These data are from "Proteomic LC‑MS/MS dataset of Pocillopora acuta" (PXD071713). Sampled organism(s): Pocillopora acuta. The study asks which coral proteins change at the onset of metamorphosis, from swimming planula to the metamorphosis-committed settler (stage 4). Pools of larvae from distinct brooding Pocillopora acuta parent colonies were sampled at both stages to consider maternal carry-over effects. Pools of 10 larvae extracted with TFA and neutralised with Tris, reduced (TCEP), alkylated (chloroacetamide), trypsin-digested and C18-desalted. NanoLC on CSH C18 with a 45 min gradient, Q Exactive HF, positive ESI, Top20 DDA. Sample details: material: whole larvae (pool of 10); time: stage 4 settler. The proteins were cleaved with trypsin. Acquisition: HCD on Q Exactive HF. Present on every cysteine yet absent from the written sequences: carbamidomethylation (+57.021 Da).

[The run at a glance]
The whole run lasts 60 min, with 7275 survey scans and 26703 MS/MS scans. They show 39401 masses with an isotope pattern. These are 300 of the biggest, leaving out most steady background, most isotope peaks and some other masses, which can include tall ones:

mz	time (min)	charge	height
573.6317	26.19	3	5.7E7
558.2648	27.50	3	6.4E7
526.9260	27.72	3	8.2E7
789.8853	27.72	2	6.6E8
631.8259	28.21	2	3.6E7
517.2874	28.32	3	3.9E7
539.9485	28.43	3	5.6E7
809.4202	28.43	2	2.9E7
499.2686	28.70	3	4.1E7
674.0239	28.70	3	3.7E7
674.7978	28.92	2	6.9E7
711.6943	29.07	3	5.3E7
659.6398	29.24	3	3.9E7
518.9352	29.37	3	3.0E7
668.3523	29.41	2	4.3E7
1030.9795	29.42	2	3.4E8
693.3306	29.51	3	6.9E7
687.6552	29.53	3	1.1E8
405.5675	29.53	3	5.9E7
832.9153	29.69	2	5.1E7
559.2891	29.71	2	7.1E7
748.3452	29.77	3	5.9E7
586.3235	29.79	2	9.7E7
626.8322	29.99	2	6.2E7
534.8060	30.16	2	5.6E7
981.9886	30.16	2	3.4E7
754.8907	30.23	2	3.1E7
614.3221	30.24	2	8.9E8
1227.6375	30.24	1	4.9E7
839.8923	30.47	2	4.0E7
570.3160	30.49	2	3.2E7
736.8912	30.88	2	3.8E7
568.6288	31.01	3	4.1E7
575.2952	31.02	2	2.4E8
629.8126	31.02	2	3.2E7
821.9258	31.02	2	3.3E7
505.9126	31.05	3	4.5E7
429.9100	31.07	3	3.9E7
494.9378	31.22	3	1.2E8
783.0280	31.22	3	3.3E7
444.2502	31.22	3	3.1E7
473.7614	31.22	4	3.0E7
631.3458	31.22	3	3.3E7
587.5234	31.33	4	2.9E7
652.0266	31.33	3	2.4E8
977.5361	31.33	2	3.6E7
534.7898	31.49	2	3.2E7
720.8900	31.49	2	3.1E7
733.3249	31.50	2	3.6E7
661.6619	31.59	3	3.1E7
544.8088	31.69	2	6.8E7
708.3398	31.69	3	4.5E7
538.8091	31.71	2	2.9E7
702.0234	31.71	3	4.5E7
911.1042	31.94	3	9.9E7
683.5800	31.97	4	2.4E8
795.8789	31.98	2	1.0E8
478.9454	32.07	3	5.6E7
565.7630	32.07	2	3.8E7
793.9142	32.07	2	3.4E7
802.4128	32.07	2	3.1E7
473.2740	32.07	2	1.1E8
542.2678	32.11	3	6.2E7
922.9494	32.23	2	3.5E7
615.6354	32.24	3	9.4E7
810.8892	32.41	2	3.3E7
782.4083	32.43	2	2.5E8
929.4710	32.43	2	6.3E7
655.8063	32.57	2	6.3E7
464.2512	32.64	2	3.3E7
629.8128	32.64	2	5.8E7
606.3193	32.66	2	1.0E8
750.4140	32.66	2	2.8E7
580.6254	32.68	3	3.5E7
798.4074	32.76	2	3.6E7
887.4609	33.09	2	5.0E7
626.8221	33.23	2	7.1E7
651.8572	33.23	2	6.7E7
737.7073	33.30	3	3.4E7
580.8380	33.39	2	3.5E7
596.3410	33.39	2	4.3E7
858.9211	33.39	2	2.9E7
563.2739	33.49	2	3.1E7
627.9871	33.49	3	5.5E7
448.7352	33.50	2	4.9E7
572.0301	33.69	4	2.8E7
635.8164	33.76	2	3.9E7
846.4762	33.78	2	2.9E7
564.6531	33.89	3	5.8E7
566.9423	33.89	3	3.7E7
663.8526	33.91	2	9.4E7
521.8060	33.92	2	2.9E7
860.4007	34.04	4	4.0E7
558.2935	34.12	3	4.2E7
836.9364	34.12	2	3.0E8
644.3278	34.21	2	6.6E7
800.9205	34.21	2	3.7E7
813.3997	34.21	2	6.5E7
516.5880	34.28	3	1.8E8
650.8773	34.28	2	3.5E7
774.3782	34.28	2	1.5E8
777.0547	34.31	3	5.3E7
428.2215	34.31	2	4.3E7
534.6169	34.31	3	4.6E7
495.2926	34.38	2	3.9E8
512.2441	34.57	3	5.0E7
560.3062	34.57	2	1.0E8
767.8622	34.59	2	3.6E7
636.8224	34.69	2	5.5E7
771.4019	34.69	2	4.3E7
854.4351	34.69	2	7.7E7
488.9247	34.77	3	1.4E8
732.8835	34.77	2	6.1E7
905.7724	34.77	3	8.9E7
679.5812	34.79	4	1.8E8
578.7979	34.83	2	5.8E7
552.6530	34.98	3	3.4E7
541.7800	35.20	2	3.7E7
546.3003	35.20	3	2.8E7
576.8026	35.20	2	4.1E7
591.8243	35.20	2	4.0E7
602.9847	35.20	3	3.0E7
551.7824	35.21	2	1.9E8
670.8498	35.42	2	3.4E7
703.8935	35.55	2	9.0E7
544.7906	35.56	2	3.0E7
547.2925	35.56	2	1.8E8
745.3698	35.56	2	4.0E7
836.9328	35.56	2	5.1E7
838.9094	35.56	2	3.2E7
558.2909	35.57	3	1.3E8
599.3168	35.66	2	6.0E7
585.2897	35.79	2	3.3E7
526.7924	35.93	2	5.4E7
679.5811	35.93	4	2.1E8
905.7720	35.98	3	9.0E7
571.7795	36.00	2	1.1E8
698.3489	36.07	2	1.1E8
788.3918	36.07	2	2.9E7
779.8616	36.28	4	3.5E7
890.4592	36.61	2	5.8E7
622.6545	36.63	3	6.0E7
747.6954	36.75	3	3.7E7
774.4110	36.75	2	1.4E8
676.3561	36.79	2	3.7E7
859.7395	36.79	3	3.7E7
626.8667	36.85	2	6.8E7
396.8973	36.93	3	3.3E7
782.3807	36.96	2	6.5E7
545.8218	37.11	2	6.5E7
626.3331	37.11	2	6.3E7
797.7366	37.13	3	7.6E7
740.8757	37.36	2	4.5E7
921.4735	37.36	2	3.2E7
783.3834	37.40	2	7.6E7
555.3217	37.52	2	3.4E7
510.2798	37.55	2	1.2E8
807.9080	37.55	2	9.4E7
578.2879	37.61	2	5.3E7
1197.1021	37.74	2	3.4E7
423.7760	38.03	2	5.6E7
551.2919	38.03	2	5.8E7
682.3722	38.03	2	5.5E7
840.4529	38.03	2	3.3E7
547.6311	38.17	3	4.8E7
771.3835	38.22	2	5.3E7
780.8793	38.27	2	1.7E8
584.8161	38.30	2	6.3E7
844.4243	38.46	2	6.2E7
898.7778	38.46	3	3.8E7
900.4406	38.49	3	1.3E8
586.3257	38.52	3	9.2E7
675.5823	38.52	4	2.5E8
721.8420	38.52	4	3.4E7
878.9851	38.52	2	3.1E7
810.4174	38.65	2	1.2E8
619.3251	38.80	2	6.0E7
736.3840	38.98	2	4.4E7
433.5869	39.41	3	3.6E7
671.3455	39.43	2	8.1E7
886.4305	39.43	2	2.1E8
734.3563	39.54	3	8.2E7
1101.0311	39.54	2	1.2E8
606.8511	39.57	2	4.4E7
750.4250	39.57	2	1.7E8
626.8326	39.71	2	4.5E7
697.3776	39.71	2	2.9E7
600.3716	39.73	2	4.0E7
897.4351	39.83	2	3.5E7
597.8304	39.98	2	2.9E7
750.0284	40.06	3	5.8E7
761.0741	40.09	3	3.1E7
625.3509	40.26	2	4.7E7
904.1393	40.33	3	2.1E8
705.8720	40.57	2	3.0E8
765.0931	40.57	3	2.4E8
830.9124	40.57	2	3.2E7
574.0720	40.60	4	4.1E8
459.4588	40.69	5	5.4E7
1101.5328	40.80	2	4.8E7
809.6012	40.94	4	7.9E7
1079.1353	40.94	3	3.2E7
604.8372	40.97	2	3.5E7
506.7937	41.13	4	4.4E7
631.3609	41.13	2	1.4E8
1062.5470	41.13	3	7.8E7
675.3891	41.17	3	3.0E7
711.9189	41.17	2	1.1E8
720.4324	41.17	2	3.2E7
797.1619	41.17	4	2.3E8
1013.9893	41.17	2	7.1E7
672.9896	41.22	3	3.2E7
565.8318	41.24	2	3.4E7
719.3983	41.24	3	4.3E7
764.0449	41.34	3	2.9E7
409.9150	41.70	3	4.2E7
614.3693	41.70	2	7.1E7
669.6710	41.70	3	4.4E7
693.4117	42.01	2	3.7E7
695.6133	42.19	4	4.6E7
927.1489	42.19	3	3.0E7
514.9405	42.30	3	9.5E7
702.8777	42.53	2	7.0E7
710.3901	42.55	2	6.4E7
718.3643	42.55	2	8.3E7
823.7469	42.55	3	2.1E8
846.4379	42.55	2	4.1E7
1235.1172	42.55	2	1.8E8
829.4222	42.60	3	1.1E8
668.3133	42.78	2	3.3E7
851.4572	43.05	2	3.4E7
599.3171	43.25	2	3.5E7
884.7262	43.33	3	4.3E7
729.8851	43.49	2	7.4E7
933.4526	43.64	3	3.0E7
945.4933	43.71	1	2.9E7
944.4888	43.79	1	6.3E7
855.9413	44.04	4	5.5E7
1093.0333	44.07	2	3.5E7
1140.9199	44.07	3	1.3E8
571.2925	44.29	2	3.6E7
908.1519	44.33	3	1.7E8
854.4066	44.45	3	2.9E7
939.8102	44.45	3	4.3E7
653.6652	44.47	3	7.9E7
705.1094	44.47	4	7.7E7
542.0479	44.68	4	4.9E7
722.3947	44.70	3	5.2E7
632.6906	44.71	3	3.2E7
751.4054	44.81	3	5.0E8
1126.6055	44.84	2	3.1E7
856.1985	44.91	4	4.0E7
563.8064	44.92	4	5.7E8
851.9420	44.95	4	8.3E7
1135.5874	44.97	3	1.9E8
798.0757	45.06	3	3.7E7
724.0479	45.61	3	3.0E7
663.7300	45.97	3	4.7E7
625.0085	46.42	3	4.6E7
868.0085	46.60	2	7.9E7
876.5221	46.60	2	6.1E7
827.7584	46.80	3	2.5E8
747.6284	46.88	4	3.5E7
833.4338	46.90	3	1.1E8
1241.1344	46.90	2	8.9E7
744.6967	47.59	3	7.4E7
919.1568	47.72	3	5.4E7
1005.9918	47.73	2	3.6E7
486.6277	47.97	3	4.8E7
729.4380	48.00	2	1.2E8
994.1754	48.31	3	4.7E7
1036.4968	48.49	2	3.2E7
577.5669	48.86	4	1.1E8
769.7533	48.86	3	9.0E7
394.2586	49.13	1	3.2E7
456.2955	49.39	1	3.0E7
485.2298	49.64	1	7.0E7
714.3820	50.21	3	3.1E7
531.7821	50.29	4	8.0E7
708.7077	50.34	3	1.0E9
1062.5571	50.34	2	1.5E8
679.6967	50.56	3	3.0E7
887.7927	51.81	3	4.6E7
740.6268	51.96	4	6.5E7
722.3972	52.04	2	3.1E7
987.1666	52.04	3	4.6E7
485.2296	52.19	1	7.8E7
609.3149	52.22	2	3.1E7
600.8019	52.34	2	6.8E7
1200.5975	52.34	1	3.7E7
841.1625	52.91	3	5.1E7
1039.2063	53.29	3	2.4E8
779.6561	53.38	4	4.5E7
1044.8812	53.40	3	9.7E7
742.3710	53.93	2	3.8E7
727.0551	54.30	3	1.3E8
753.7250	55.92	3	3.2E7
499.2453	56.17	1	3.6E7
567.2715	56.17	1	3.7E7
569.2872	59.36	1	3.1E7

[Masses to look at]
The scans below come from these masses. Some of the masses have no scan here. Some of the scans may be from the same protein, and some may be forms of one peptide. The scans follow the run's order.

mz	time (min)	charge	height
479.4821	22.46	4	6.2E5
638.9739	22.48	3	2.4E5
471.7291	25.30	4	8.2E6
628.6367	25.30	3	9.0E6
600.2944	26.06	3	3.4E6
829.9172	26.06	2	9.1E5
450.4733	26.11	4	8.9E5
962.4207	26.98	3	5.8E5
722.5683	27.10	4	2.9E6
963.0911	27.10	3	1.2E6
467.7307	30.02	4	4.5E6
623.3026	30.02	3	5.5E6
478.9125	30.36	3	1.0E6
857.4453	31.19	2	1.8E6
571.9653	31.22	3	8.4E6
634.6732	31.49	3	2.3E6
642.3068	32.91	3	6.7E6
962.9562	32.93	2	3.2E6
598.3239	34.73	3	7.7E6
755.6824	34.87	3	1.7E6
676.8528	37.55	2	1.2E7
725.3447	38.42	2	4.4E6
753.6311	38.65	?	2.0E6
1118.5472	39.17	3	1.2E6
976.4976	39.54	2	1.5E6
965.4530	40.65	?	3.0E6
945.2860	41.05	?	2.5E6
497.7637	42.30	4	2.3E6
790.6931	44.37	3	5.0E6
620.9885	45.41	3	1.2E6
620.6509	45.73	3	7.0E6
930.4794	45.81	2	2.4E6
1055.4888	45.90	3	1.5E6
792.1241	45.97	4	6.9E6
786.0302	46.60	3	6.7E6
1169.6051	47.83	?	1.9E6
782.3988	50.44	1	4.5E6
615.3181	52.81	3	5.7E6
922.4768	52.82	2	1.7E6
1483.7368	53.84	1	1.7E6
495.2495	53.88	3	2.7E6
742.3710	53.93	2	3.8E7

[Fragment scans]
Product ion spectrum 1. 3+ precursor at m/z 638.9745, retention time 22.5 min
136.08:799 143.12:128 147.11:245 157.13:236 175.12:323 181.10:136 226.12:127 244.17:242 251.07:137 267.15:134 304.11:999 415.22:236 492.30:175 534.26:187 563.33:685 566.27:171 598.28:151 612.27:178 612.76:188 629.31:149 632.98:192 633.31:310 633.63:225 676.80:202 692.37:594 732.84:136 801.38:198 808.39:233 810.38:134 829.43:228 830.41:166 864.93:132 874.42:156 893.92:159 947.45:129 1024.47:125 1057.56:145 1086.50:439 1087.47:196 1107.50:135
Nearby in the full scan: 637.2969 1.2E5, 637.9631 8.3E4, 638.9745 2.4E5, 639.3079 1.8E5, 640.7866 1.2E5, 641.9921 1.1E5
Likeliest peptide: KGEHNLEYDHEAFLGR
Match confidence: near certain, 99%
Alternatives: -
Ions assigned: imm(Y) at 136.08, y5 at 563.33, y6 at 692.37, b9 at 1086.50, y1 at 175.12, p-NH3+++ at 633.31, y7++ at 415.22, b7 at 808.39, y7 at 829.43, b11++ at 676.80, p-H2O+++ at 632.98, b10++ at 612.27, y4 at 492.30, b5 at 566.27, y15++ at 893.92, y9 at 1107.50

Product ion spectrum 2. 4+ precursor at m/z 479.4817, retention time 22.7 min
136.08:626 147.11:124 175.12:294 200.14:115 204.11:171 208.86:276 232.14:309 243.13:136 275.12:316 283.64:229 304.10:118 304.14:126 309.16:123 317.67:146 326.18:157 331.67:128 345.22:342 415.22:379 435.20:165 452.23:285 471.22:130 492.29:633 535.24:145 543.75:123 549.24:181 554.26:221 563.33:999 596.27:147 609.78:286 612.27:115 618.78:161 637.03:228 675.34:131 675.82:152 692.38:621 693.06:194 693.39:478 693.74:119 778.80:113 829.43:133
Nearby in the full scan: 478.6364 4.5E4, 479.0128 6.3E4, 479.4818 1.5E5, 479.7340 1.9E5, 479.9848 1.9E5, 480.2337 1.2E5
Same neutral mass as scan 1, in a different charge state and at about the same time. Recurring here: that scan's b10++, y1, y4, y5, y6, y7 and y7++.
Likeliest peptide: KGEHNLEYDHEAFLGR
Match confidence: near certain, 99%
Alternatives: -
Ions assigned: y5 at 563.33, y4 at 492.29, imm(Y) at 136.08, y6 at 692.38, y7++ at 415.22, y3 at 345.22, b5-NH3++ at 275.12, y2 at 232.14, y1 at 175.12, y10-H2O++ at 609.78, b4 at 452.23, b5++ at 283.64, y9++ at 554.26, b5-NH3 at 549.24, b4-NH3 at 435.20, y10++ at 618.78, y15+++ at 596.27, b9-NH3++ at 535.24, LE internal at 243.13, y7 at 829.43, b6-NH3++ at 331.67, b9++ at 543.75, b10++ at 612.27

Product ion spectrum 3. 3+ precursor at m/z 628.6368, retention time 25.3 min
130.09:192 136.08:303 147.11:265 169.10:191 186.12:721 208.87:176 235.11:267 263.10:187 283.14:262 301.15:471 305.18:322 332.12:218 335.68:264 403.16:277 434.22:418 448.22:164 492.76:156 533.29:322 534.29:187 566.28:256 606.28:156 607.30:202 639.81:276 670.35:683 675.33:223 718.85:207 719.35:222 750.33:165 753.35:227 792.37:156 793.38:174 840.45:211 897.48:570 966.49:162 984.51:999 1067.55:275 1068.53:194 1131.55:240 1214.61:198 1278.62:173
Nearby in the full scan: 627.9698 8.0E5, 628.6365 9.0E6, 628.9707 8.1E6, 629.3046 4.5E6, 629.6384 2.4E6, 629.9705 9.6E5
Likeliest peptide: GKDFSAFM[Dioxidation]AGGIHVEGTK
Match confidence: very likely, 85%
Alternatives: -
Ions assigned: b2 at 186.12, y6 at 670.35, y9 at 897.48, b3 at 301.15, y4 at 434.22, y3 at 305.18, y5 at 533.29, y12++ at 639.81, FS internal at 235.11, y1 at 147.11, y6++ at 335.68, b3-H2O at 283.14, y11++ at 566.28, y11 at 1131.55, b7 at 753.35, y13++ at 675.33, y14++ 13C at 719.35, y8 at 840.45, y14++ at 718.85, y1-NH3 at 130.09, b2-NH3 at 169.10, DF internal at 263.10, y12 at 1278.62, b4 at 448.22, b6 at 606.28, y15++ at 792.37

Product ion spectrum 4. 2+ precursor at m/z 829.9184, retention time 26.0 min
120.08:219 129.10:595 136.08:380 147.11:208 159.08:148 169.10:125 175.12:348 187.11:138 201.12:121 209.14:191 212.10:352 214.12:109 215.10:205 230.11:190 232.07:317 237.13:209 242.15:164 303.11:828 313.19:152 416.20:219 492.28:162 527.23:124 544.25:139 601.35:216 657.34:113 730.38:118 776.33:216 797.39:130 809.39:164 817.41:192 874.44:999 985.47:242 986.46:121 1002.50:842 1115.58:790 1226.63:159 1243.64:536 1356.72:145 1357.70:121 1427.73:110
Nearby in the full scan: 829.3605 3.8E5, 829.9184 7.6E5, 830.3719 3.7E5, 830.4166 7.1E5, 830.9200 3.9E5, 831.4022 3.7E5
Likeliest peptide: ACALQLQGSEGANIAR
Match confidence: near certain, 99%
Alternatives: -
Ions assigned: y9 at 874.44, y10 at 1002.50, b3 at 303.11, y11 at 1115.58, y12 at 1243.64, y1 at 175.12, b2 at 232.07, y10-NH3 at 985.47, b4 at 416.20, y6 at 601.35, y8 at 817.41, LQ internal at 242.15, ALQ internal at 313.19, y13 at 1356.72, b5 at 544.25, b5-NH3 at 527.23, y7 at 730.38, b6 at 657.34

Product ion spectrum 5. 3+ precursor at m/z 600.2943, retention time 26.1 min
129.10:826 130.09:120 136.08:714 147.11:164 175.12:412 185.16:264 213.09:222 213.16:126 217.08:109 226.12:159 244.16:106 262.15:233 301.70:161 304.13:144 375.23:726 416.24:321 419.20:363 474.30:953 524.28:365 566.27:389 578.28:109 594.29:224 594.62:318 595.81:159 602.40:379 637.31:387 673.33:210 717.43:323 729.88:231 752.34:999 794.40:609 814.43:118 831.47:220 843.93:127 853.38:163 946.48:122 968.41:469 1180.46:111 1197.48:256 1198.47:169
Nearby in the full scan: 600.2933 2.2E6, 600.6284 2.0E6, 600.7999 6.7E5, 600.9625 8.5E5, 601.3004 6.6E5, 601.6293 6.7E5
Likeliest peptide: RFDFADTDNDKVLSR
Match confidence: near certain, 99%
Alternatives: -
Ions assigned: b6 at 752.34, y4 at 474.30, y3 at 375.23, b8 at 968.41, y1 at 175.12, b4 at 566.27, b5 at 637.31, y5 at 602.40, y9++ at 524.28, b3 at 419.20, y6 at 717.43, y7++ at 416.24, p-NH3+++ at 594.62, VL-CO internal at 185.16, b10 at 1197.48, y2 at 262.15, p-H2O+++ at 594.29, y7 at 831.47, b7 at 853.38, y5++ at 301.70, VL internal at 213.16, y8 at 946.48, y7-NH3 at 814.43, b10-NH3 at 1180.46, DT internal at 217.08

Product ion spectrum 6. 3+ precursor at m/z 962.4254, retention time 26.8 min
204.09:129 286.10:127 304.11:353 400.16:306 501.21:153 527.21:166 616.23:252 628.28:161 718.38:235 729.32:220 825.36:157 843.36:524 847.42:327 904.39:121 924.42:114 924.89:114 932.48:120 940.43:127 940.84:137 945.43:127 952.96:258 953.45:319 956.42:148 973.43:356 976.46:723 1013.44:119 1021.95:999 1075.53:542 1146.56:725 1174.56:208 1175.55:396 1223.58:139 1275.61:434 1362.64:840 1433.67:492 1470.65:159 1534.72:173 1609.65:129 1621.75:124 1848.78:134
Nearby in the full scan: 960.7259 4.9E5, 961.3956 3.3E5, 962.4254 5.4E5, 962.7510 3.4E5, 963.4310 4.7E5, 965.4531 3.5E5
Likeliest peptide: DFHTDLNPPPAASSCENKFEGCYTK
Match confidence: very likely, 90%
Alternatives: -
Ions assigned: y18++ at 1021.95, b7 at 843.36, y17++ at 973.43, b3 at 400.16, b5 at 616.23, b6 at 729.32, y5 at 628.28, b7-H2O at 825.36, b4 at 501.21, p-H2O+++ at 956.42, y16 at 1848.78, y13 at 1609.65, b8 at 940.43, y7 at 904.39, y18-NH3++ at 1013.44, y16++ at 924.89

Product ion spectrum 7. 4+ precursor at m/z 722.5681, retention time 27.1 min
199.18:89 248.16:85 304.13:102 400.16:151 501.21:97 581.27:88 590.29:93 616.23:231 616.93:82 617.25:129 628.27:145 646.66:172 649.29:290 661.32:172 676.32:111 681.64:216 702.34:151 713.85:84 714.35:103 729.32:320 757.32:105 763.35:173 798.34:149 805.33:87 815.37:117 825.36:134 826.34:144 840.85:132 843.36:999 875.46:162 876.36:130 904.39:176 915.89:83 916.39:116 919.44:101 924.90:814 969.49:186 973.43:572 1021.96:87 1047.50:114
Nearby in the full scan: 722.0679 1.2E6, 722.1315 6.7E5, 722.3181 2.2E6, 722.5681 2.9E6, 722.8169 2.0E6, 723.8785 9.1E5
Likeliest peptide: DFHTDLNPPPAASSCENKFEGCYTK selected as M+2
Match confidence: near certain, 99%
Alternatives: -
Ions assigned: b7 at 843.36, y16++ at 924.90, y17++ at 973.43, b6 at 729.32, y17+++ at 649.29, b5 at 616.23, y18+++ at 681.64, y7 at 904.39, b3 at 400.16, y5 at 628.27, b7-NH3 at 826.34, y14++ at 840.85, y15++ at 876.36, a7 at 815.37, y16-NH3++ at 916.39, y6 at 757.32, b4 at 501.21, y13++ at 805.33, y18++ at 1021.96, y2 at 248.16, y16-H2O++ at 915.89, y16+++ at 616.93

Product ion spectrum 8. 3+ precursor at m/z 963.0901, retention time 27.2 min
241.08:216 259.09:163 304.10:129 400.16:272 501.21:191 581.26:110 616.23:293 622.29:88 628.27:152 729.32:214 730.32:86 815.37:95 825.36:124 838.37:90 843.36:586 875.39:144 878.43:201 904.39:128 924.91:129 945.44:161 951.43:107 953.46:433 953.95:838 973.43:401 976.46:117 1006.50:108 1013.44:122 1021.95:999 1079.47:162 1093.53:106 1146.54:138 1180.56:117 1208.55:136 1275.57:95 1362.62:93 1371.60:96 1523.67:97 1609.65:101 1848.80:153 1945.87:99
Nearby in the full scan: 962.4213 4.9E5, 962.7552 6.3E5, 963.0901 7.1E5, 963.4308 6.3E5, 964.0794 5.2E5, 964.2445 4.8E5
Likeliest peptide: DFHTDLNPPPAASSCENKFEGCYTK selected as M+2
Match confidence: near certain, 99%
Alternatives: -
Ions assigned: y18++ at 1021.95, b7 at 843.36, y17++ at 973.43, b5 at 616.23, b3 at 400.16, b6 at 729.32, b4 at 501.21, y16 at 1848.80, y5 at 628.27, y9 at 1146.54, y16++ at 924.91, y7 at 904.39, b7-H2O at 825.36, y18-NH3++ at 1013.44, y13 at 1609.65, y17 at 1945.87, y10 at 1275.57, a7 at 815.37

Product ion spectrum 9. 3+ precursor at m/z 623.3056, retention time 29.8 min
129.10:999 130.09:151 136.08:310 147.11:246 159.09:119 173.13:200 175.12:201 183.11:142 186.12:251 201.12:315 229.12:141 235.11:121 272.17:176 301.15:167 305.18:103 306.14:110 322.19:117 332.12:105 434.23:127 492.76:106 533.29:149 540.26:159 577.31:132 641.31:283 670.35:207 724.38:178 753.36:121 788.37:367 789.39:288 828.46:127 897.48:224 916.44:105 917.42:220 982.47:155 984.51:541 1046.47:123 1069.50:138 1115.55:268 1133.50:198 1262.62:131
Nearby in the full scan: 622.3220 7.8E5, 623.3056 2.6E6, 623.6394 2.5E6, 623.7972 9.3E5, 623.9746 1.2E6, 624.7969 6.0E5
Against scan 3, this peptide measures about 15.99 Da lighter. Shared peaks include that scan's b3, b7, y1, y3, y4, y5, y6 and y9. Shifted by that mass: that scan's y11 to 1115.55, y12 to 1262.62.
Likeliest peptide: GKDFSAFM[Oxidation]AGGIHVEGTK
Match confidence: near certain, 99%
Alternatives: -
Ions assigned: y1-H2O at 129.10, y11 at 1115.55, b2 at 186.12, y1 at 147.11, y9 at 897.48, y6 at 670.35, b3 at 301.15, y1-NH3 at 130.09, y5 at 533.29, y12 at 1262.62, y4 at 434.23, b7 at 753.36, FSA internal at 306.14, y3 at 305.18

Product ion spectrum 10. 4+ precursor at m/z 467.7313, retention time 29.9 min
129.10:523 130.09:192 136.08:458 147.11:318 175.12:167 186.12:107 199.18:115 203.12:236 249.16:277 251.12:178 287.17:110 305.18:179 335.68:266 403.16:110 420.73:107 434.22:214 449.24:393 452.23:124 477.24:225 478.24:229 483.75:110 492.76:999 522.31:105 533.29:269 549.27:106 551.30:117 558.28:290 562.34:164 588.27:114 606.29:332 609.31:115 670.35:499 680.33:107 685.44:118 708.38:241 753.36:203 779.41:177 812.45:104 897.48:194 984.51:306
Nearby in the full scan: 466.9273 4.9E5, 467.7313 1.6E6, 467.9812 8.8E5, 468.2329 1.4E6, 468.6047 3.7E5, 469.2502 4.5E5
The same neutral mass as scan 9, at another charge and at about the same time. Shared peaks include that scan's b2, b7, y1, y3, y4, y5, y6 and y9.
Likeliest peptide: GKDFSAFM[Oxidation]AGGIHVEGTK
Match confidence: near certain, 99%
Alternatives: -
Ions assigned: y1-H2O at 129.10, y6 at 670.35, y9++ at 449.24, b6 at 606.29, y1 at 147.11, y11++ at 558.28, y5 at 533.29, y6++ at 335.68, y4 at 434.22, b7 at 753.36, y9 at 897.48, y1-NH3 at 130.09, y3 at 305.18, b6-H2O at 588.27, y3-H2O at 287.17, b2 at 186.12, y8++ at 420.73, y11-H2O++ at 549.27

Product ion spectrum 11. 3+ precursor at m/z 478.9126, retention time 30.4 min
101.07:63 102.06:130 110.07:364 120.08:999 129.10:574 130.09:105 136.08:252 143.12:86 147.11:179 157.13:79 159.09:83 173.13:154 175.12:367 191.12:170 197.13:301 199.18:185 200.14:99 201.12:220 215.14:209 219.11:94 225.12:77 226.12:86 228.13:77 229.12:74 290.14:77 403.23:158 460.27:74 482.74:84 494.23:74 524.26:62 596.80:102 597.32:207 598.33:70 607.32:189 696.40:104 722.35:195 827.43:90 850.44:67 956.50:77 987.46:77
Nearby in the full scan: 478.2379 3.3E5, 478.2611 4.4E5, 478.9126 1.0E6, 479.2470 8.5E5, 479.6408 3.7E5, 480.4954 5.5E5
Likeliest peptide: ELDLNKDGFLDR
Match confidence: near certain, 99%
Alternatives: -
Ions assigned: imm(F) at 120.08, y1 at 175.12, a2 at 215.14, y6 at 722.35, y5 at 607.32, y3 at 403.23, a1 at 102.06, y10++ at 596.80, y8++ at 482.74, y2 at 290.14, b2-H2O at 225.12, y7 at 850.44

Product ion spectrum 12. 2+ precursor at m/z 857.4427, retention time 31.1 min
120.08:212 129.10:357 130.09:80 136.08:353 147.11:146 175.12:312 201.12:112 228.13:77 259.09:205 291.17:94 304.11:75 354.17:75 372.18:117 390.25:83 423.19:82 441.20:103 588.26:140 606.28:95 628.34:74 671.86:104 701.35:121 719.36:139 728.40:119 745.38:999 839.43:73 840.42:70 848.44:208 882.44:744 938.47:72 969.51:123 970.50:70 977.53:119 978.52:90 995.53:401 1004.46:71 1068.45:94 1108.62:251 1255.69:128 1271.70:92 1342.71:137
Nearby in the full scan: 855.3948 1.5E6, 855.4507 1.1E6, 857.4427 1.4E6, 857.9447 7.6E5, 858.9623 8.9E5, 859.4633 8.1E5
Likeliest peptide: EELSFLLHPEESKR
Match confidence: near certain, 99%
Alternatives: -
Ions assigned: y6 at 745.38, y7 at 882.44, y8 at 995.53, y1 at 175.12, y9 at 1108.62, imm(F) at 120.08, p-H2O++ at 848.44, b2 at 259.09, b5-H2O at 588.26, b6 at 719.36, y11 at 1342.71, y10 at 1255.69, b8 at 969.51, b6-H2O at 701.35, y12++ at 728.40, b3 at 372.18, LS internal at 201.12, y11++ at 671.86, b4-H2O at 441.20, b5 at 606.28, y3 at 390.25, b3-H2O at 354.17, y10++ at 628.34

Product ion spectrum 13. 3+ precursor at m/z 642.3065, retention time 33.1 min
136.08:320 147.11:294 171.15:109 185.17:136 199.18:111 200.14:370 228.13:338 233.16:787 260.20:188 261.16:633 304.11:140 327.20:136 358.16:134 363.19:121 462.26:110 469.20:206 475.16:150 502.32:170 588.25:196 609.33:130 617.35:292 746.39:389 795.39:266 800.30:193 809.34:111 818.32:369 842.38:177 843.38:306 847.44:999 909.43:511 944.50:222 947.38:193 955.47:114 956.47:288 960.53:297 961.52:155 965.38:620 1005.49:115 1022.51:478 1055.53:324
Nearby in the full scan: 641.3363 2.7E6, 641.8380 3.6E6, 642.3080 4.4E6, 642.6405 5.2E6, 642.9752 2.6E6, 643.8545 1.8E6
Likeliest peptide: AGDDDKDTFLTEDELIK
Match confidence: near certain, 99%
Alternatives: -
Ions assigned: y7 at 847.44, b9 at 965.38, y6 at 746.39, b8 at 818.32, y8 at 960.53, y1 at 147.11, y5 at 617.35, b8-H2O at 800.30, b9-H2O at 947.38, y2 at 260.20, y4 at 502.32, TEDE internal at 475.16, DEL internal at 358.16
Probably co-isolated: LFINGEFVESK, charge 2, m/z 641.84; its peaks: b2 at 261.16, y3 at 363.19, y4 at 462.26, y5 at 609.33, y7 at 795.39, y8 at 909.43, y9 at 1022.51

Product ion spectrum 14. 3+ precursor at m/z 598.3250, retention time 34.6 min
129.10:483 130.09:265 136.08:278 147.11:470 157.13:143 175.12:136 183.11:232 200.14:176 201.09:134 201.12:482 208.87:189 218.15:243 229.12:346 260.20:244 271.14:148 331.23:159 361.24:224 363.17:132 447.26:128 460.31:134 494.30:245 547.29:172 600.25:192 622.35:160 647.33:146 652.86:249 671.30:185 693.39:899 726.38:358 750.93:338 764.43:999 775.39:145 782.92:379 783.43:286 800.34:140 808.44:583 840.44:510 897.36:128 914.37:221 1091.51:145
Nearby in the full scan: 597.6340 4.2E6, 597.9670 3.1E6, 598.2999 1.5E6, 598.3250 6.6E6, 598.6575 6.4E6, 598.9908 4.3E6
Likeliest peptide: not identified
Some peaks fit a peptide that may have been co-isolated: VNQEEAENLAAQYLAK, charge 3, m/z 597.64; its peaks: y1 at 147.11, y2 at 218.15, y3 at 331.23, y4 at 494.30, y5 at 622.35, b6 at 671.30, y6 at 693.39, y7 at 764.43, b7 at 800.34

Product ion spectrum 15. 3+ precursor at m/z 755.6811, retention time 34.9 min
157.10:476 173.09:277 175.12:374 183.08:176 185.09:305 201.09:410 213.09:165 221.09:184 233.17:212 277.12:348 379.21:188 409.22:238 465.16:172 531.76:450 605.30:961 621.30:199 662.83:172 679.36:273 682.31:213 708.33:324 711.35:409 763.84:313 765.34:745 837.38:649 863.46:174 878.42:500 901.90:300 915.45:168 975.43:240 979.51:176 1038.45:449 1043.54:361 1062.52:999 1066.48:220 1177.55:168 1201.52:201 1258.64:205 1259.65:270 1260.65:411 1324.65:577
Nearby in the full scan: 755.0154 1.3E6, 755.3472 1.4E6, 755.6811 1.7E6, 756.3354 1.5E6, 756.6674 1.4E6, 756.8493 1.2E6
Likeliest peptide: unidentified

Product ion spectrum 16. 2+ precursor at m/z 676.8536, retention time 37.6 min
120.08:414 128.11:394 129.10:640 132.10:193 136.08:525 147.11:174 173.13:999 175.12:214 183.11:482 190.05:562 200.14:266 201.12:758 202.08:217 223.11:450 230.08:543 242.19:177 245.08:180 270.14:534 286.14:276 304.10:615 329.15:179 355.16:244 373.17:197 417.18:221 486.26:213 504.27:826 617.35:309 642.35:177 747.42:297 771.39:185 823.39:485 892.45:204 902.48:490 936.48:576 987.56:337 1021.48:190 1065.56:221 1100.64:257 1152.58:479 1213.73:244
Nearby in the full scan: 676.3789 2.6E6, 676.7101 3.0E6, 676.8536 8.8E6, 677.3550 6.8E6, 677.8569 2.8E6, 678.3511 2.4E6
Likeliest peptide: VTSYGDLLKDEL
Match confidence: near certain, 99%
Alternatives: -
Ions assigned: a2 at 173.13, y4 at 504.27, b2 at 201.12, b3-H2O at 270.14, imm(Y) at 136.08, y8 at 902.48, b2-H2O at 183.11, y10 at 1152.58, y5 at 617.35, GDL internal at 286.14, KDE-H2O internal at 355.16, y4-H2O at 486.26, KDE internal at 373.17, y1 at 132.10, DE internal at 245.08, LK internal at 242.19

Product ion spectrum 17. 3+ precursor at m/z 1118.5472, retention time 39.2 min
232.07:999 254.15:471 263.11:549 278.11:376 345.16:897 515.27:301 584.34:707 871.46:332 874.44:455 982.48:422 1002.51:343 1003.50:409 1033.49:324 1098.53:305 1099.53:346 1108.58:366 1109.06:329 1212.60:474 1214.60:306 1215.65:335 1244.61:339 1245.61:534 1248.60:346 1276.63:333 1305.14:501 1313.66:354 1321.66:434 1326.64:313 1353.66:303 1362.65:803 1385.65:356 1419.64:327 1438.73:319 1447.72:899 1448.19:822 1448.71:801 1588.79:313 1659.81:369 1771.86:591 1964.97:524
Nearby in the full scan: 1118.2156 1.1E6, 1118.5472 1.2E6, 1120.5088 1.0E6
Compared with scan 4, this peptide measures about 1694.80 Da heavier. The peaks in common include that scan's b2, y9 and y10.
Likeliest peptide: ACIIGIDGGAAWTTNGHACALQLQGSEGANIAR
Match confidence: toss-up, 60%
Alternatives: -
Ions assigned: b2 at 232.07, b3 at 345.16, y29++ at 1448.71, y9 at 874.44, y10 at 1002.51, b5 at 515.27

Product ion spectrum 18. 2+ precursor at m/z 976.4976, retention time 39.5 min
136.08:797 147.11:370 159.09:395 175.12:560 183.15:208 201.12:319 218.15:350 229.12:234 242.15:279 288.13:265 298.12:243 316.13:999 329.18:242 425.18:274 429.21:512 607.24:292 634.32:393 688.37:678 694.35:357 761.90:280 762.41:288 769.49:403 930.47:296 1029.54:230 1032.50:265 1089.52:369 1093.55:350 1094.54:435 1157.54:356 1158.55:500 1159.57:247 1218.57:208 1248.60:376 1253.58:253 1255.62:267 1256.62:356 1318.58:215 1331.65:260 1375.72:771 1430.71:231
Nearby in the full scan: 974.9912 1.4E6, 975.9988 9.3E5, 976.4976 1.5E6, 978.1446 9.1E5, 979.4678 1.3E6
Likeliest peptide: EWIFPGAHEDPILVEAK selected as M+1
Match confidence: very likely, 85%
Alternatives: -
Ions assigned: b2 at 316.13, y13 at 1375.72, y13++ at 688.37, b3 at 429.21, y7 at 769.49, imm(W) at 159.09, y1 at 147.11, y2 at 218.15, y2-NH3 at 201.12, PGAHED internal at 607.24, y14++ 13C at 762.41, y14++ at 761.90, a2 at 288.13, b2-H2O at 298.12, y3-H2O at 329.18

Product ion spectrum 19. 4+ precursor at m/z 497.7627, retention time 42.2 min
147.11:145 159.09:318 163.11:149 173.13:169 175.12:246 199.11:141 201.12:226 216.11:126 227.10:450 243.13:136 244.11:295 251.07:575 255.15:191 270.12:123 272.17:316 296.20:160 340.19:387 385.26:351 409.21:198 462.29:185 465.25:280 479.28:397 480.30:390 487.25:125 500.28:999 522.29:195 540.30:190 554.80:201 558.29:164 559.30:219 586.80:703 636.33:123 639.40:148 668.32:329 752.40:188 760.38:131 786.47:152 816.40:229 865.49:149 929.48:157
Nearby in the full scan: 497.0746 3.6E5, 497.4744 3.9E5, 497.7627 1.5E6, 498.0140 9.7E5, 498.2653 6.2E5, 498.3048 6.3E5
Likeliest peptide: ISIPELYGWIEQHM[Oxidation]KK
Match confidence: near certain, 99%
Alternatives: -
Ions assigned: y9++ at 586.80, IPE internal at 340.19, y10++ at 668.32, imm(W) at 159.09, y7++ at 465.25, y6 at 816.40, b2 at 201.12, y4 at 559.30, y9-CH4SO++ at 554.80, b5-H2O at 522.29, b5 at 540.30, y6-CH4SO at 752.40, a2 at 173.13, y8++ at 558.29, b3-H2O at 296.20, y7 at 929.48, y7-CH4SO at 865.49, y1 at 147.11, y10-CH4SO++ at 636.33

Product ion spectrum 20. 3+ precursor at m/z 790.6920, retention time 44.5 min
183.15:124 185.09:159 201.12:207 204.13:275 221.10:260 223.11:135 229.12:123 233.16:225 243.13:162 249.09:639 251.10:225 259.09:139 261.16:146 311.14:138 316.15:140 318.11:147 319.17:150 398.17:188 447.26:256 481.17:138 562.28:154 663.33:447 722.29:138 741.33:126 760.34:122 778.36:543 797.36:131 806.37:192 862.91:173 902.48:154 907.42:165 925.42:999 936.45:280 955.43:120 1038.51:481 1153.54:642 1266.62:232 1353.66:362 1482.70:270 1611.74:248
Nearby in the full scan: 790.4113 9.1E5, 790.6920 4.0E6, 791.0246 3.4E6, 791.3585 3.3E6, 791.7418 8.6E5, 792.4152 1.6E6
Likeliest peptide: M[Oxidation]TSYFIEESLDIFDTDKDGK
Match confidence: near certain, 99%
Alternatives: -
Ions assigned: y8 at 925.42, y10 at 1153.54, b2 at 249.09, y7 at 778.36, y9 at 1038.51, y6 at 663.33, y12 at 1353.66, y16++ at 936.45, y2 at 204.13, y13 at 1482.70, a2 at 221.10, y4 at 447.26, y14 at 1611.74, y11 at 1266.62, FI-CO internal at 233.16, SY internal at 251.10, SL internal at 201.12, y14++ at 806.37, SYF internal at 398.17, y15++ at 862.91, y8-H2O at 907.42, IE internal at 243.13, b2-CH4SO at 185.09, y5 at 562.28, b3-H2O at 318.11, FI internal at 261.16, SLD internal at 316.15, EE internal at 259.09, YF internal at 311.14, SY-CO internal at 223.11, y14-H2O++ at 797.36, b6-H2O at 741.33, LD internal at 229.12

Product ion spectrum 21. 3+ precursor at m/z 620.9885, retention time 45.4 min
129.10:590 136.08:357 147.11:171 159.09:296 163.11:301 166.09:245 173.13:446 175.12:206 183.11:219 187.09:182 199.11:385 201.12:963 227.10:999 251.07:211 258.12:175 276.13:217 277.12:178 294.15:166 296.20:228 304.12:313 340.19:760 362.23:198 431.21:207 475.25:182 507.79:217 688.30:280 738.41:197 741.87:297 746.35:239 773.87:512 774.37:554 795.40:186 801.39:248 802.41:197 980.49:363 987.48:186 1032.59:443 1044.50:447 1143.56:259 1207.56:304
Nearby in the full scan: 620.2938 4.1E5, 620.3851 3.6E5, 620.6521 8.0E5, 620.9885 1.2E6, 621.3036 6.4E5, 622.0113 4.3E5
Likeliest peptide: ISIPELYGWIEQHM[Oxidation]K selected as M+1
Match confidence: near certain, 99%
Alternatives: -
Ions assigned: b2 at 201.12, IPE internal at 340.19, y1-H2O at 129.10, y12++ 13C at 774.37, y12++ at 773.87, y8 at 1044.50, a2 at 173.13, y8-CH4SO at 980.49, imm(Y) at 136.08, y9 at 1207.56, y12-CH4SO++ at 741.87, imm(W) at 159.09, y5 at 688.30, y9-CH4SO at 1143.56, y6 at 801.39, PELYGW internal at 746.35, b3-H2O at 296.20, b2-H2O at 183.11, y3 at 431.21, y7 at 987.48, y2-NH3 at 277.12, y1 at 147.11, y2 at 294.15

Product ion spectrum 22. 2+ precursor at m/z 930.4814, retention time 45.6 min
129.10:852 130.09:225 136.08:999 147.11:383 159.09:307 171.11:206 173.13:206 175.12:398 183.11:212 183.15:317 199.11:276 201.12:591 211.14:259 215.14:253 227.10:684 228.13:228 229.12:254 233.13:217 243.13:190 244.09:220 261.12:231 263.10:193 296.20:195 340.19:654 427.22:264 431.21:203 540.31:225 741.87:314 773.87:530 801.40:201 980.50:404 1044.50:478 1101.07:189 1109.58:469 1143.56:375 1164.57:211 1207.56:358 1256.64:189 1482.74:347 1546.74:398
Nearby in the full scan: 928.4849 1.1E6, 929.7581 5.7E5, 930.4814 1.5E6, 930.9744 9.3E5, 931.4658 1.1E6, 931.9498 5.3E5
Against scan 19, the neutral mass is about 128.07 Da lighter. Shared peaks include scan 19's b2, b5 and y1. Moved by the same mass: scan 19's y7 to 801.40 (y6 here).
Likeliest peptide: ISIPELYGWIEQHM[Oxidation]K
Match confidence: very likely, 90%
Alternatives: -
Ions assigned: imm(Y) at 136.08, y1-H2O at 129.10, PE internal at 227.10, IPE internal at 340.19, b2 at 201.12, y12++ at 773.87, y8 at 1044.50, y8-CH4SO at 980.50, y12 at 1546.74, y1 at 147.11, y9-CH4SO at 1143.56, y9 at 1207.56, y12-CH4SO at 1482.74, IP-CO internal at 183.15, y12-CH4SO++ at 741.87, imm(W) at 159.09, PE-CO internal at 199.11, SIPE internal at 427.22, IP internal at 211.14, EL-CO internal at 215.14, y1-NH3 at 130.09, b5 at 540.31, b2-H2O at 183.11, a2 at 173.13, y3 at 431.21, y6 at 801.40, b3-H2O at 296.20, EL internal at 243.13, y10-CH4SO at 1256.64

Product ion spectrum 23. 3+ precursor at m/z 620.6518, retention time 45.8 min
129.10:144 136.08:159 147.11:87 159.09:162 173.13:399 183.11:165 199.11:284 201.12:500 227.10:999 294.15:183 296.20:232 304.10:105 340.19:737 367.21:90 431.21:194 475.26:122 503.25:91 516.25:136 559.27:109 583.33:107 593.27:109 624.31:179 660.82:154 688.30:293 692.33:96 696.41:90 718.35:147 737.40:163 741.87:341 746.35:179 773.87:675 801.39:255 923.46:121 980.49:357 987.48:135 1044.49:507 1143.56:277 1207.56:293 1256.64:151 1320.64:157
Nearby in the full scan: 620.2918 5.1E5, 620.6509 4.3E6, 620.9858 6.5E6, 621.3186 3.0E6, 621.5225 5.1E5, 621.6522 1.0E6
The same neutral mass as scan 22, in a different charge state and at about the same time. Recurring here: that scan's b2, y1, y3, y6, y8, y9 and y12++.
Likeliest peptide: ISIPELYGWIEQHM[Oxidation]K
Match confidence: near certain, 99%
Alternatives: -
Ions assigned: PE internal at 227.10, IPE internal at 340.19, y12++ at 773.87, y8 at 1044.49, b2 at 201.12, a2 at 173.13, y8-CH4SO at 980.49, y12-CH4SO++ at 741.87, y9 at 1207.56, y5 at 688.30, PE-CO internal at 199.11, y9-CH4SO at 1143.56, y6 at 801.39, b3-H2O at 296.20, y3 at 431.21, y2 at 294.15, y5-CH4SO at 624.31, PELYGW internal at 746.35, b2-H2O at 183.11, y6-CH4SO at 737.40, imm(W) at 159.09, imm(Y) at 136.08, y10 at 1320.64, y10++ at 660.82, y10-CH4SO at 1256.64, y1-H2O at 129.10, y12+++ at 516.25, y7 at 987.48, y4 at 559.27, PELY internal at 503.25, y3-CH4SO at 367.21, y1 at 147.11

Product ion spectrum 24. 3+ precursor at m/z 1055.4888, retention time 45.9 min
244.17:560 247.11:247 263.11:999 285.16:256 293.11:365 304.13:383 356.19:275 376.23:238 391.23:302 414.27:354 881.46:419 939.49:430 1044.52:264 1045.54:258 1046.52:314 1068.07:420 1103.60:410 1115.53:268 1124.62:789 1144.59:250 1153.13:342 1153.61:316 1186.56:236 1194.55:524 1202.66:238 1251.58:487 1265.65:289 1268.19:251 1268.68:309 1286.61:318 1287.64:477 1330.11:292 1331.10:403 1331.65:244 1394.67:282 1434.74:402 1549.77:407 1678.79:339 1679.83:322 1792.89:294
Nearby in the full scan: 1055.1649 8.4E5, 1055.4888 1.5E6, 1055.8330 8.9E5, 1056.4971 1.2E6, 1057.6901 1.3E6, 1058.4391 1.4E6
Likeliest peptide: VLYESAICCEFLEDFYPEKEHLFPK selected as M+1
Match confidence: very likely, 90%
Alternatives: -
Ions assigned: y9 at 1124.62, y2 at 244.17, y18++ at 1194.55, y12 at 1549.77, y11 at 1434.74, y13 at 1678.79, y20++ at 1286.61, y3 at 391.23, y21++ at 1330.11, b3 at 376.23

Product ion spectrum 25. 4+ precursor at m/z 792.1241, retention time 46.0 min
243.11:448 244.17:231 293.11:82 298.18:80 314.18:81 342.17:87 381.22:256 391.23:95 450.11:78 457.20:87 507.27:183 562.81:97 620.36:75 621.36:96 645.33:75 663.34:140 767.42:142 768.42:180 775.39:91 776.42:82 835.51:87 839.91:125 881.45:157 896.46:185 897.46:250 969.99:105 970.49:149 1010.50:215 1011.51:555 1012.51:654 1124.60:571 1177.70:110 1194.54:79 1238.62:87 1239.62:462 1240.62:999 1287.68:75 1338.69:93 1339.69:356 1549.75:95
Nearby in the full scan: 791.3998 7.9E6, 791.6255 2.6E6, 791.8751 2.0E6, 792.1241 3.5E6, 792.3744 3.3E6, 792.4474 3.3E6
Likeliest peptide: VLYESAICCEFLEDFYPEKEHLFPK selected as M+2
Match confidence: very likely, 90%
Alternatives: -
Ions assigned: y9 at 1124.60, y2 at 244.17, y14++ at 896.46, y15++ 13C at 970.49, b6 at 663.34, y13++ at 839.91, y15++ at 969.99, y9++ at 562.81, y3 at 391.23, y12++ at 775.39, b7 at 776.42, y18++ at 1194.54, CCE internal at 450.11, y10 at 1287.68, b6-H2O at 645.33

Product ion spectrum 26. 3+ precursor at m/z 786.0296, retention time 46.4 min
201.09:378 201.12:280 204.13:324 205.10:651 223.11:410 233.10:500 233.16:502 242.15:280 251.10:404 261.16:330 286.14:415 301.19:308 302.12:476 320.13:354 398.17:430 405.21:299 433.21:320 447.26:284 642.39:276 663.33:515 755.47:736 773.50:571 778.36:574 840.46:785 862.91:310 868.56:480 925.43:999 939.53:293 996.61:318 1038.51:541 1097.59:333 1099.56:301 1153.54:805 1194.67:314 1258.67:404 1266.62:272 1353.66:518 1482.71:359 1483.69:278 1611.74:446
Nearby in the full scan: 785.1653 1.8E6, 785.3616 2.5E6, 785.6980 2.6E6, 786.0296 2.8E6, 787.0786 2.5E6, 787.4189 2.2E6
Likeliest peptide: M[Oxidation]TSYFVEESLDIFDTDKDGK
Match confidence: very likely, 90%
Alternatives: -
Ions assigned: y8 at 925.43, y10 at 1153.54, y7 at 778.36, y9 at 1038.51, y12 at 1353.66, y6 at 663.33, y14 at 1611.74, SYF internal at 398.17, y13 at 1482.71, y2 at 204.13, y4 at 447.26, y11 at 1266.62

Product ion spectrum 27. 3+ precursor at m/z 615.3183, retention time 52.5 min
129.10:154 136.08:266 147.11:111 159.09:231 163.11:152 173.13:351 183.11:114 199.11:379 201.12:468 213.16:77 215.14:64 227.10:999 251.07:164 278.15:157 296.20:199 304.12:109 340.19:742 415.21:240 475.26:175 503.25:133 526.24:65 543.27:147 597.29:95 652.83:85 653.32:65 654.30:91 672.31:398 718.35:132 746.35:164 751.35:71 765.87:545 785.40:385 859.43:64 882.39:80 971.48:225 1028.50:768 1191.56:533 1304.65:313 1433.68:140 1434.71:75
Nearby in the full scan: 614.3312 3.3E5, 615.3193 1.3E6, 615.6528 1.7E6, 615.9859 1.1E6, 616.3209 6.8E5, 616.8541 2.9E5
Relative to scan 23, this peptide measures about 16.00 Da lighter. Shared peaks include that scan's b2 and y1. Shifted by that mass: scan 23's y2 to 278.15, y3 to 415.21, y4 to 543.27, y5 to 672.31, y6 to 785.40.
Likeliest peptide: ISIPELYGWIEQHMK
Match confidence: near certain, 99%
Alternatives: -
Ions assigned: PE internal at 227.10, y8 at 1028.50, IPE internal at 340.19, y12++ at 765.87, y9 at 1191.56, b2 at 201.12, y5 at 672.31, y6 at 785.40, PE-CO internal at 199.11, a2 at 173.13, y10 at 1304.65, imm(Y) at 136.08, y3 at 415.21, imm(W) at 159.09, y7 at 971.48, b3-H2O at 296.20, PELYGW internal at 746.35, y2 at 278.15, y1-H2O at 129.10, y4 at 543.27, y11 at 1433.68, PELY internal at 503.25, b2-H2O at 183.11, y1 at 147.11, y5-H2O at 654.30, y10++ at 652.83, y4-NH3 at 526.24

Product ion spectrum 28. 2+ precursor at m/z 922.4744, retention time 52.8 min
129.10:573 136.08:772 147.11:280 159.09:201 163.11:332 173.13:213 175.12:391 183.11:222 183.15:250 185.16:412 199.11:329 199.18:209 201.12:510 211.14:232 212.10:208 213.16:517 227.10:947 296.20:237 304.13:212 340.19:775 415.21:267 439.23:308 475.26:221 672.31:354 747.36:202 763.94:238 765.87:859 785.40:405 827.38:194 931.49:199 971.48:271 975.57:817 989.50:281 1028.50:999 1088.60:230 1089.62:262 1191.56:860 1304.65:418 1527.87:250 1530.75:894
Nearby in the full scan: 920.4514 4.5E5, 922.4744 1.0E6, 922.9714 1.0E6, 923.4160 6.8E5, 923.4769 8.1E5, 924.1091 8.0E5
Same neutral mass as scan 27, at another charge and at about the same time. Shared peaks include that scan's y3, y5, y6, y7, y8, y9, y10 and y12++.
Likeliest peptide: ISIPELYGWIEQHMK
Match confidence: near certain, 99%
Alternatives: -
Ions assigned: y8 at 1028.50, PE internal at 227.10, y12 at 1530.75, y9 at 1191.56, y12++ at 765.87, IPE internal at 340.19, imm(Y) at 136.08, y1-H2O at 129.10, b2 at 201.12, y10 at 1304.65, y6 at 785.40, y5 at 672.31, PE-CO internal at 199.11, y1 at 147.11, y7 at 971.48, y3 at 415.21, IP-CO internal at 183.15, b3-H2O at 296.20, IP internal at 211.14, b2-H2O at 183.11, a2 at 173.13, imm(W) at 159.09

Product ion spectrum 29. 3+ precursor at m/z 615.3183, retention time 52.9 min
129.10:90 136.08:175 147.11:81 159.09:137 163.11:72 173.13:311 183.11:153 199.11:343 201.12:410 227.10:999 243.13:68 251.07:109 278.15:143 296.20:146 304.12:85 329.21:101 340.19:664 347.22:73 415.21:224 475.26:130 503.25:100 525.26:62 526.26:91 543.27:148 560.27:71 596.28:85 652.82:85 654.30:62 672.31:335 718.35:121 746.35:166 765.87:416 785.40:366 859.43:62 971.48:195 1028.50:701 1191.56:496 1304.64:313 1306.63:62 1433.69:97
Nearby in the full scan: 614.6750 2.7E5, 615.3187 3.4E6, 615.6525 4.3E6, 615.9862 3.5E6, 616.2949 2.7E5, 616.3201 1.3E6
The same precursor as scan 27 and at about the same time. Shared peaks include that scan's y6, y7, y8, y9, y10, y10++, y11 and y12++.
Likeliest peptide: ISIPELYGWIEQHMK
Match confidence: near certain, 99%
Alternatives: -
Ions assigned: PE internal at 227.10, y8 at 1028.50, IPE internal at 340.19, y9 at 1191.56, y12++ at 765.87, b2 at 201.12, y6 at 785.40, PE-CO internal at 199.11, y5 at 672.31, y10 at 1304.64, a2 at 173.13, y3 at 415.21, y7 at 971.48, imm(Y) at 136.08, PELYGW internal at 746.35, b2-H2O at 183.11, y4 at 543.27, b3-H2O at 296.20, y2 at 278.15, imm(W) at 159.09, PELY internal at 503.25, y11 at 1433.69, y1-H2O at 129.10, y9++ at 596.28, y10++ at 652.82, y1 at 147.11, PELYG internal at 560.27, EL internal at 243.13, y5-H2O at 654.30, y4-H2O at 525.26

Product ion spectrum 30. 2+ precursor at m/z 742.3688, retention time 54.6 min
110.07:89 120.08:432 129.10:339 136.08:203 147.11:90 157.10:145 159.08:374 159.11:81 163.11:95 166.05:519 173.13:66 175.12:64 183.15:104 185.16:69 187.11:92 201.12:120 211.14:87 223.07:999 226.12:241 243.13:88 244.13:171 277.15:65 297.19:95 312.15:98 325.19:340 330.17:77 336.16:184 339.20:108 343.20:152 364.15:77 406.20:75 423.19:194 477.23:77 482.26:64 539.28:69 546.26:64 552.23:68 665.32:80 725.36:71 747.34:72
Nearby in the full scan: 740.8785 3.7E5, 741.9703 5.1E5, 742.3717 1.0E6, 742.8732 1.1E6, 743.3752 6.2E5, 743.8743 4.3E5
Likeliest peptide: GVSVIAEYLESLGM[Oxidation]
Match confidence: near certain, 99%
Alternatives: -
Ions assigned: y2 at 223.07, y1 at 166.05, y2-CH4SO at 159.08, b4-H2O at 325.19, a2 at 129.10, b3-H2O at 226.12, imm(Y) at 136.08, y4 at 423.19, y3 at 336.16, b3 at 244.13, b4 at 343.20, b2 at 157.10, SL internal at 201.12, LES-H2O internal at 312.15, VS internal at 187.11, LE internal at 243.13, VS-CO internal at 159.11, y6 at 665.32, LES internal at 330.17, AEY internal at 364.15, EYL internal at 406.20, y5 at 552.23, SL-CO internal at 173.13, YL internal at 277.15

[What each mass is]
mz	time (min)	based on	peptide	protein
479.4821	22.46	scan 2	KGEHNLEYDHEAFLGR	EF-hand domain-containing protein (A0A3M6TVG3)
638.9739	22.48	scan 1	KGEHNLEYDHEAFLGR	EF-hand domain-containing protein (A0A3M6TVG3)
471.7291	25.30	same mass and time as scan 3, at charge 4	GKDFSAFM[Dioxidation]AGGIHVEGTK	Profilin (A0AAU9XIT0)
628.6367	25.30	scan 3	GKDFSAFM[Dioxidation]AGGIHVEGTK	Profilin (A0AAU9XIT0)
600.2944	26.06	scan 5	RFDFADTDNDKVLSR	EF-hand domain-containing protein (A0A3M6TVG3)
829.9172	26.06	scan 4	ACALQLQGSEGANIAR	Profilin (A0AAU9XIT0)
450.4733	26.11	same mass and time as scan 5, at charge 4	RFDFADTDNDKVLSR	EF-hand domain-containing protein (A0A3M6TVG3)
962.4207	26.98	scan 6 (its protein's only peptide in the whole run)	DFHTDLNPPPAASSCENKFEGCYTK	Uncharacterized protein (A0AAU9W7A6) (rests on one peptide)
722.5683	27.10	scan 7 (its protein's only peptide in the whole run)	DFHTDLNPPPAASSCENKFEGCYTK selected as M+2	Uncharacterized protein (A0AAU9W7A6) (rests on one peptide)
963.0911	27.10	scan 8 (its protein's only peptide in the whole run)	DFHTDLNPPPAASSCENKFEGCYTK selected as M+2	Uncharacterized protein (A0AAU9W7A6) (rests on one peptide)
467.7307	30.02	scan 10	GKDFSAFM[Oxidation]AGGIHVEGTK	Profilin (A0AAU9XIT0)
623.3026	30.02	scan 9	GKDFSAFM[Oxidation]AGGIHVEGTK	Profilin (A0AAU9XIT0)
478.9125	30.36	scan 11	ELDLNKDGFLDR	EF-hand domain-containing protein (A0A3M6TVG3)
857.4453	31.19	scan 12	EELSFLLHPEESKR	EF-hand domain-containing protein (A0A3M6TVG3)
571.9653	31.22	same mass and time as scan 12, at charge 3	EELSFLLHPEESKR	EF-hand domain-containing protein (A0A3M6TVG3)
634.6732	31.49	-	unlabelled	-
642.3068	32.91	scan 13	AGDDDKDTFLTEDELIK	EF-hand domain-containing protein (A0A3M6TVG3)
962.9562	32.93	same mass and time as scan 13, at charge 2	AGDDDKDTFLTEDELIK	EF-hand domain-containing protein (A0A3M6TVG3)
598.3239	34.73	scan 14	unlabelled	-
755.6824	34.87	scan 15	unlabelled	-
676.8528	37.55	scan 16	VTSYGDLLKDEL	EF-hand domain-containing protein (A0A3M6TVG3)
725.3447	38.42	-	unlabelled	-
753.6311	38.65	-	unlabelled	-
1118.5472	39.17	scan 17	ACIIGIDGGAAWTTNGHACALQLQGSEGANIAR (uncertain)	Profilin (A0AAU9XIT0), if the peptide is right
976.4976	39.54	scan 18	EWIFPGAHEDPILVEAK selected as M+1	EF-hand domain-containing protein (A0A3M6TVG3)
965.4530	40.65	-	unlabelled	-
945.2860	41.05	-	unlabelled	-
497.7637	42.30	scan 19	ISIPELYGWIEQHM[Oxidation]KK	EF-hand domain-containing protein (A0A3M6TVG3)
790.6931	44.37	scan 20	M[Oxidation]TSYFIEESLDIFDTDKDGK	a variant or close relative of EF-hand domain-containing protein (A0A3M6TVG3)
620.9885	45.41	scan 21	ISIPELYGWIEQHM[Oxidation]K selected as M+1	EF-hand domain-containing protein (A0A3M6TVG3)
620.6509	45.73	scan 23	ISIPELYGWIEQHM[Oxidation]K	EF-hand domain-containing protein (A0A3M6TVG3)
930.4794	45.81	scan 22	ISIPELYGWIEQHM[Oxidation]K	EF-hand domain-containing protein (A0A3M6TVG3)
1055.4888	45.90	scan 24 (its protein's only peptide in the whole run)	VLYESAICCEFLEDFYPEKEHLFPK selected as M+1	Glutathione transferase (A0A3M6TCD2) (rests on one peptide)
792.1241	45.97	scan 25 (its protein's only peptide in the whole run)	VLYESAICCEFLEDFYPEKEHLFPK selected as M+2	Glutathione transferase (A0A3M6TCD2) (rests on one peptide)
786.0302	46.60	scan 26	M[Oxidation]TSYFVEESLDIFDTDKDGK	EF-hand domain-containing protein (A0A3M6TVG3)
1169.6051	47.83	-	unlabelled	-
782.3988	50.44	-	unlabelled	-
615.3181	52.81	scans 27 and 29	ISIPELYGWIEQHMK	EF-hand domain-containing protein (A0A3M6TVG3)
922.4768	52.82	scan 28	ISIPELYGWIEQHMK	EF-hand domain-containing protein (A0A3M6TVG3)
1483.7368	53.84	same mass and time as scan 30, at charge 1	GVSVIAEYLESLGM[Oxidation]	Profilin (A0AAU9XIT0)
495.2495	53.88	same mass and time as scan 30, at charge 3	GVSVIAEYLESLGM[Oxidation]	Profilin (A0AAU9XIT0)
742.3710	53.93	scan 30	GVSVIAEYLESLGM[Oxidation]	Profilin (A0AAU9XIT0)

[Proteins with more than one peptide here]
- Scans 1, 2, 5, 11, 12, 13, 16, 18, 19, 20, 21, 22, 23, 26, 27, 28 and 29: 11 peptides of EF-hand domain-containing protein (pdam_00000854, A0A3M6TVG3, Pocillopora damicornis) or of its close relatives.
- Scans 3, 4, 9, 10 and 30: 3 peptides of Profilin (PMEA_00024382, A0AAU9XIT0, Pocillopora meandrina). These scans cover residues 67-82, 86-103 and 151-164 of its 164 residues. Scan 17 may belong here too.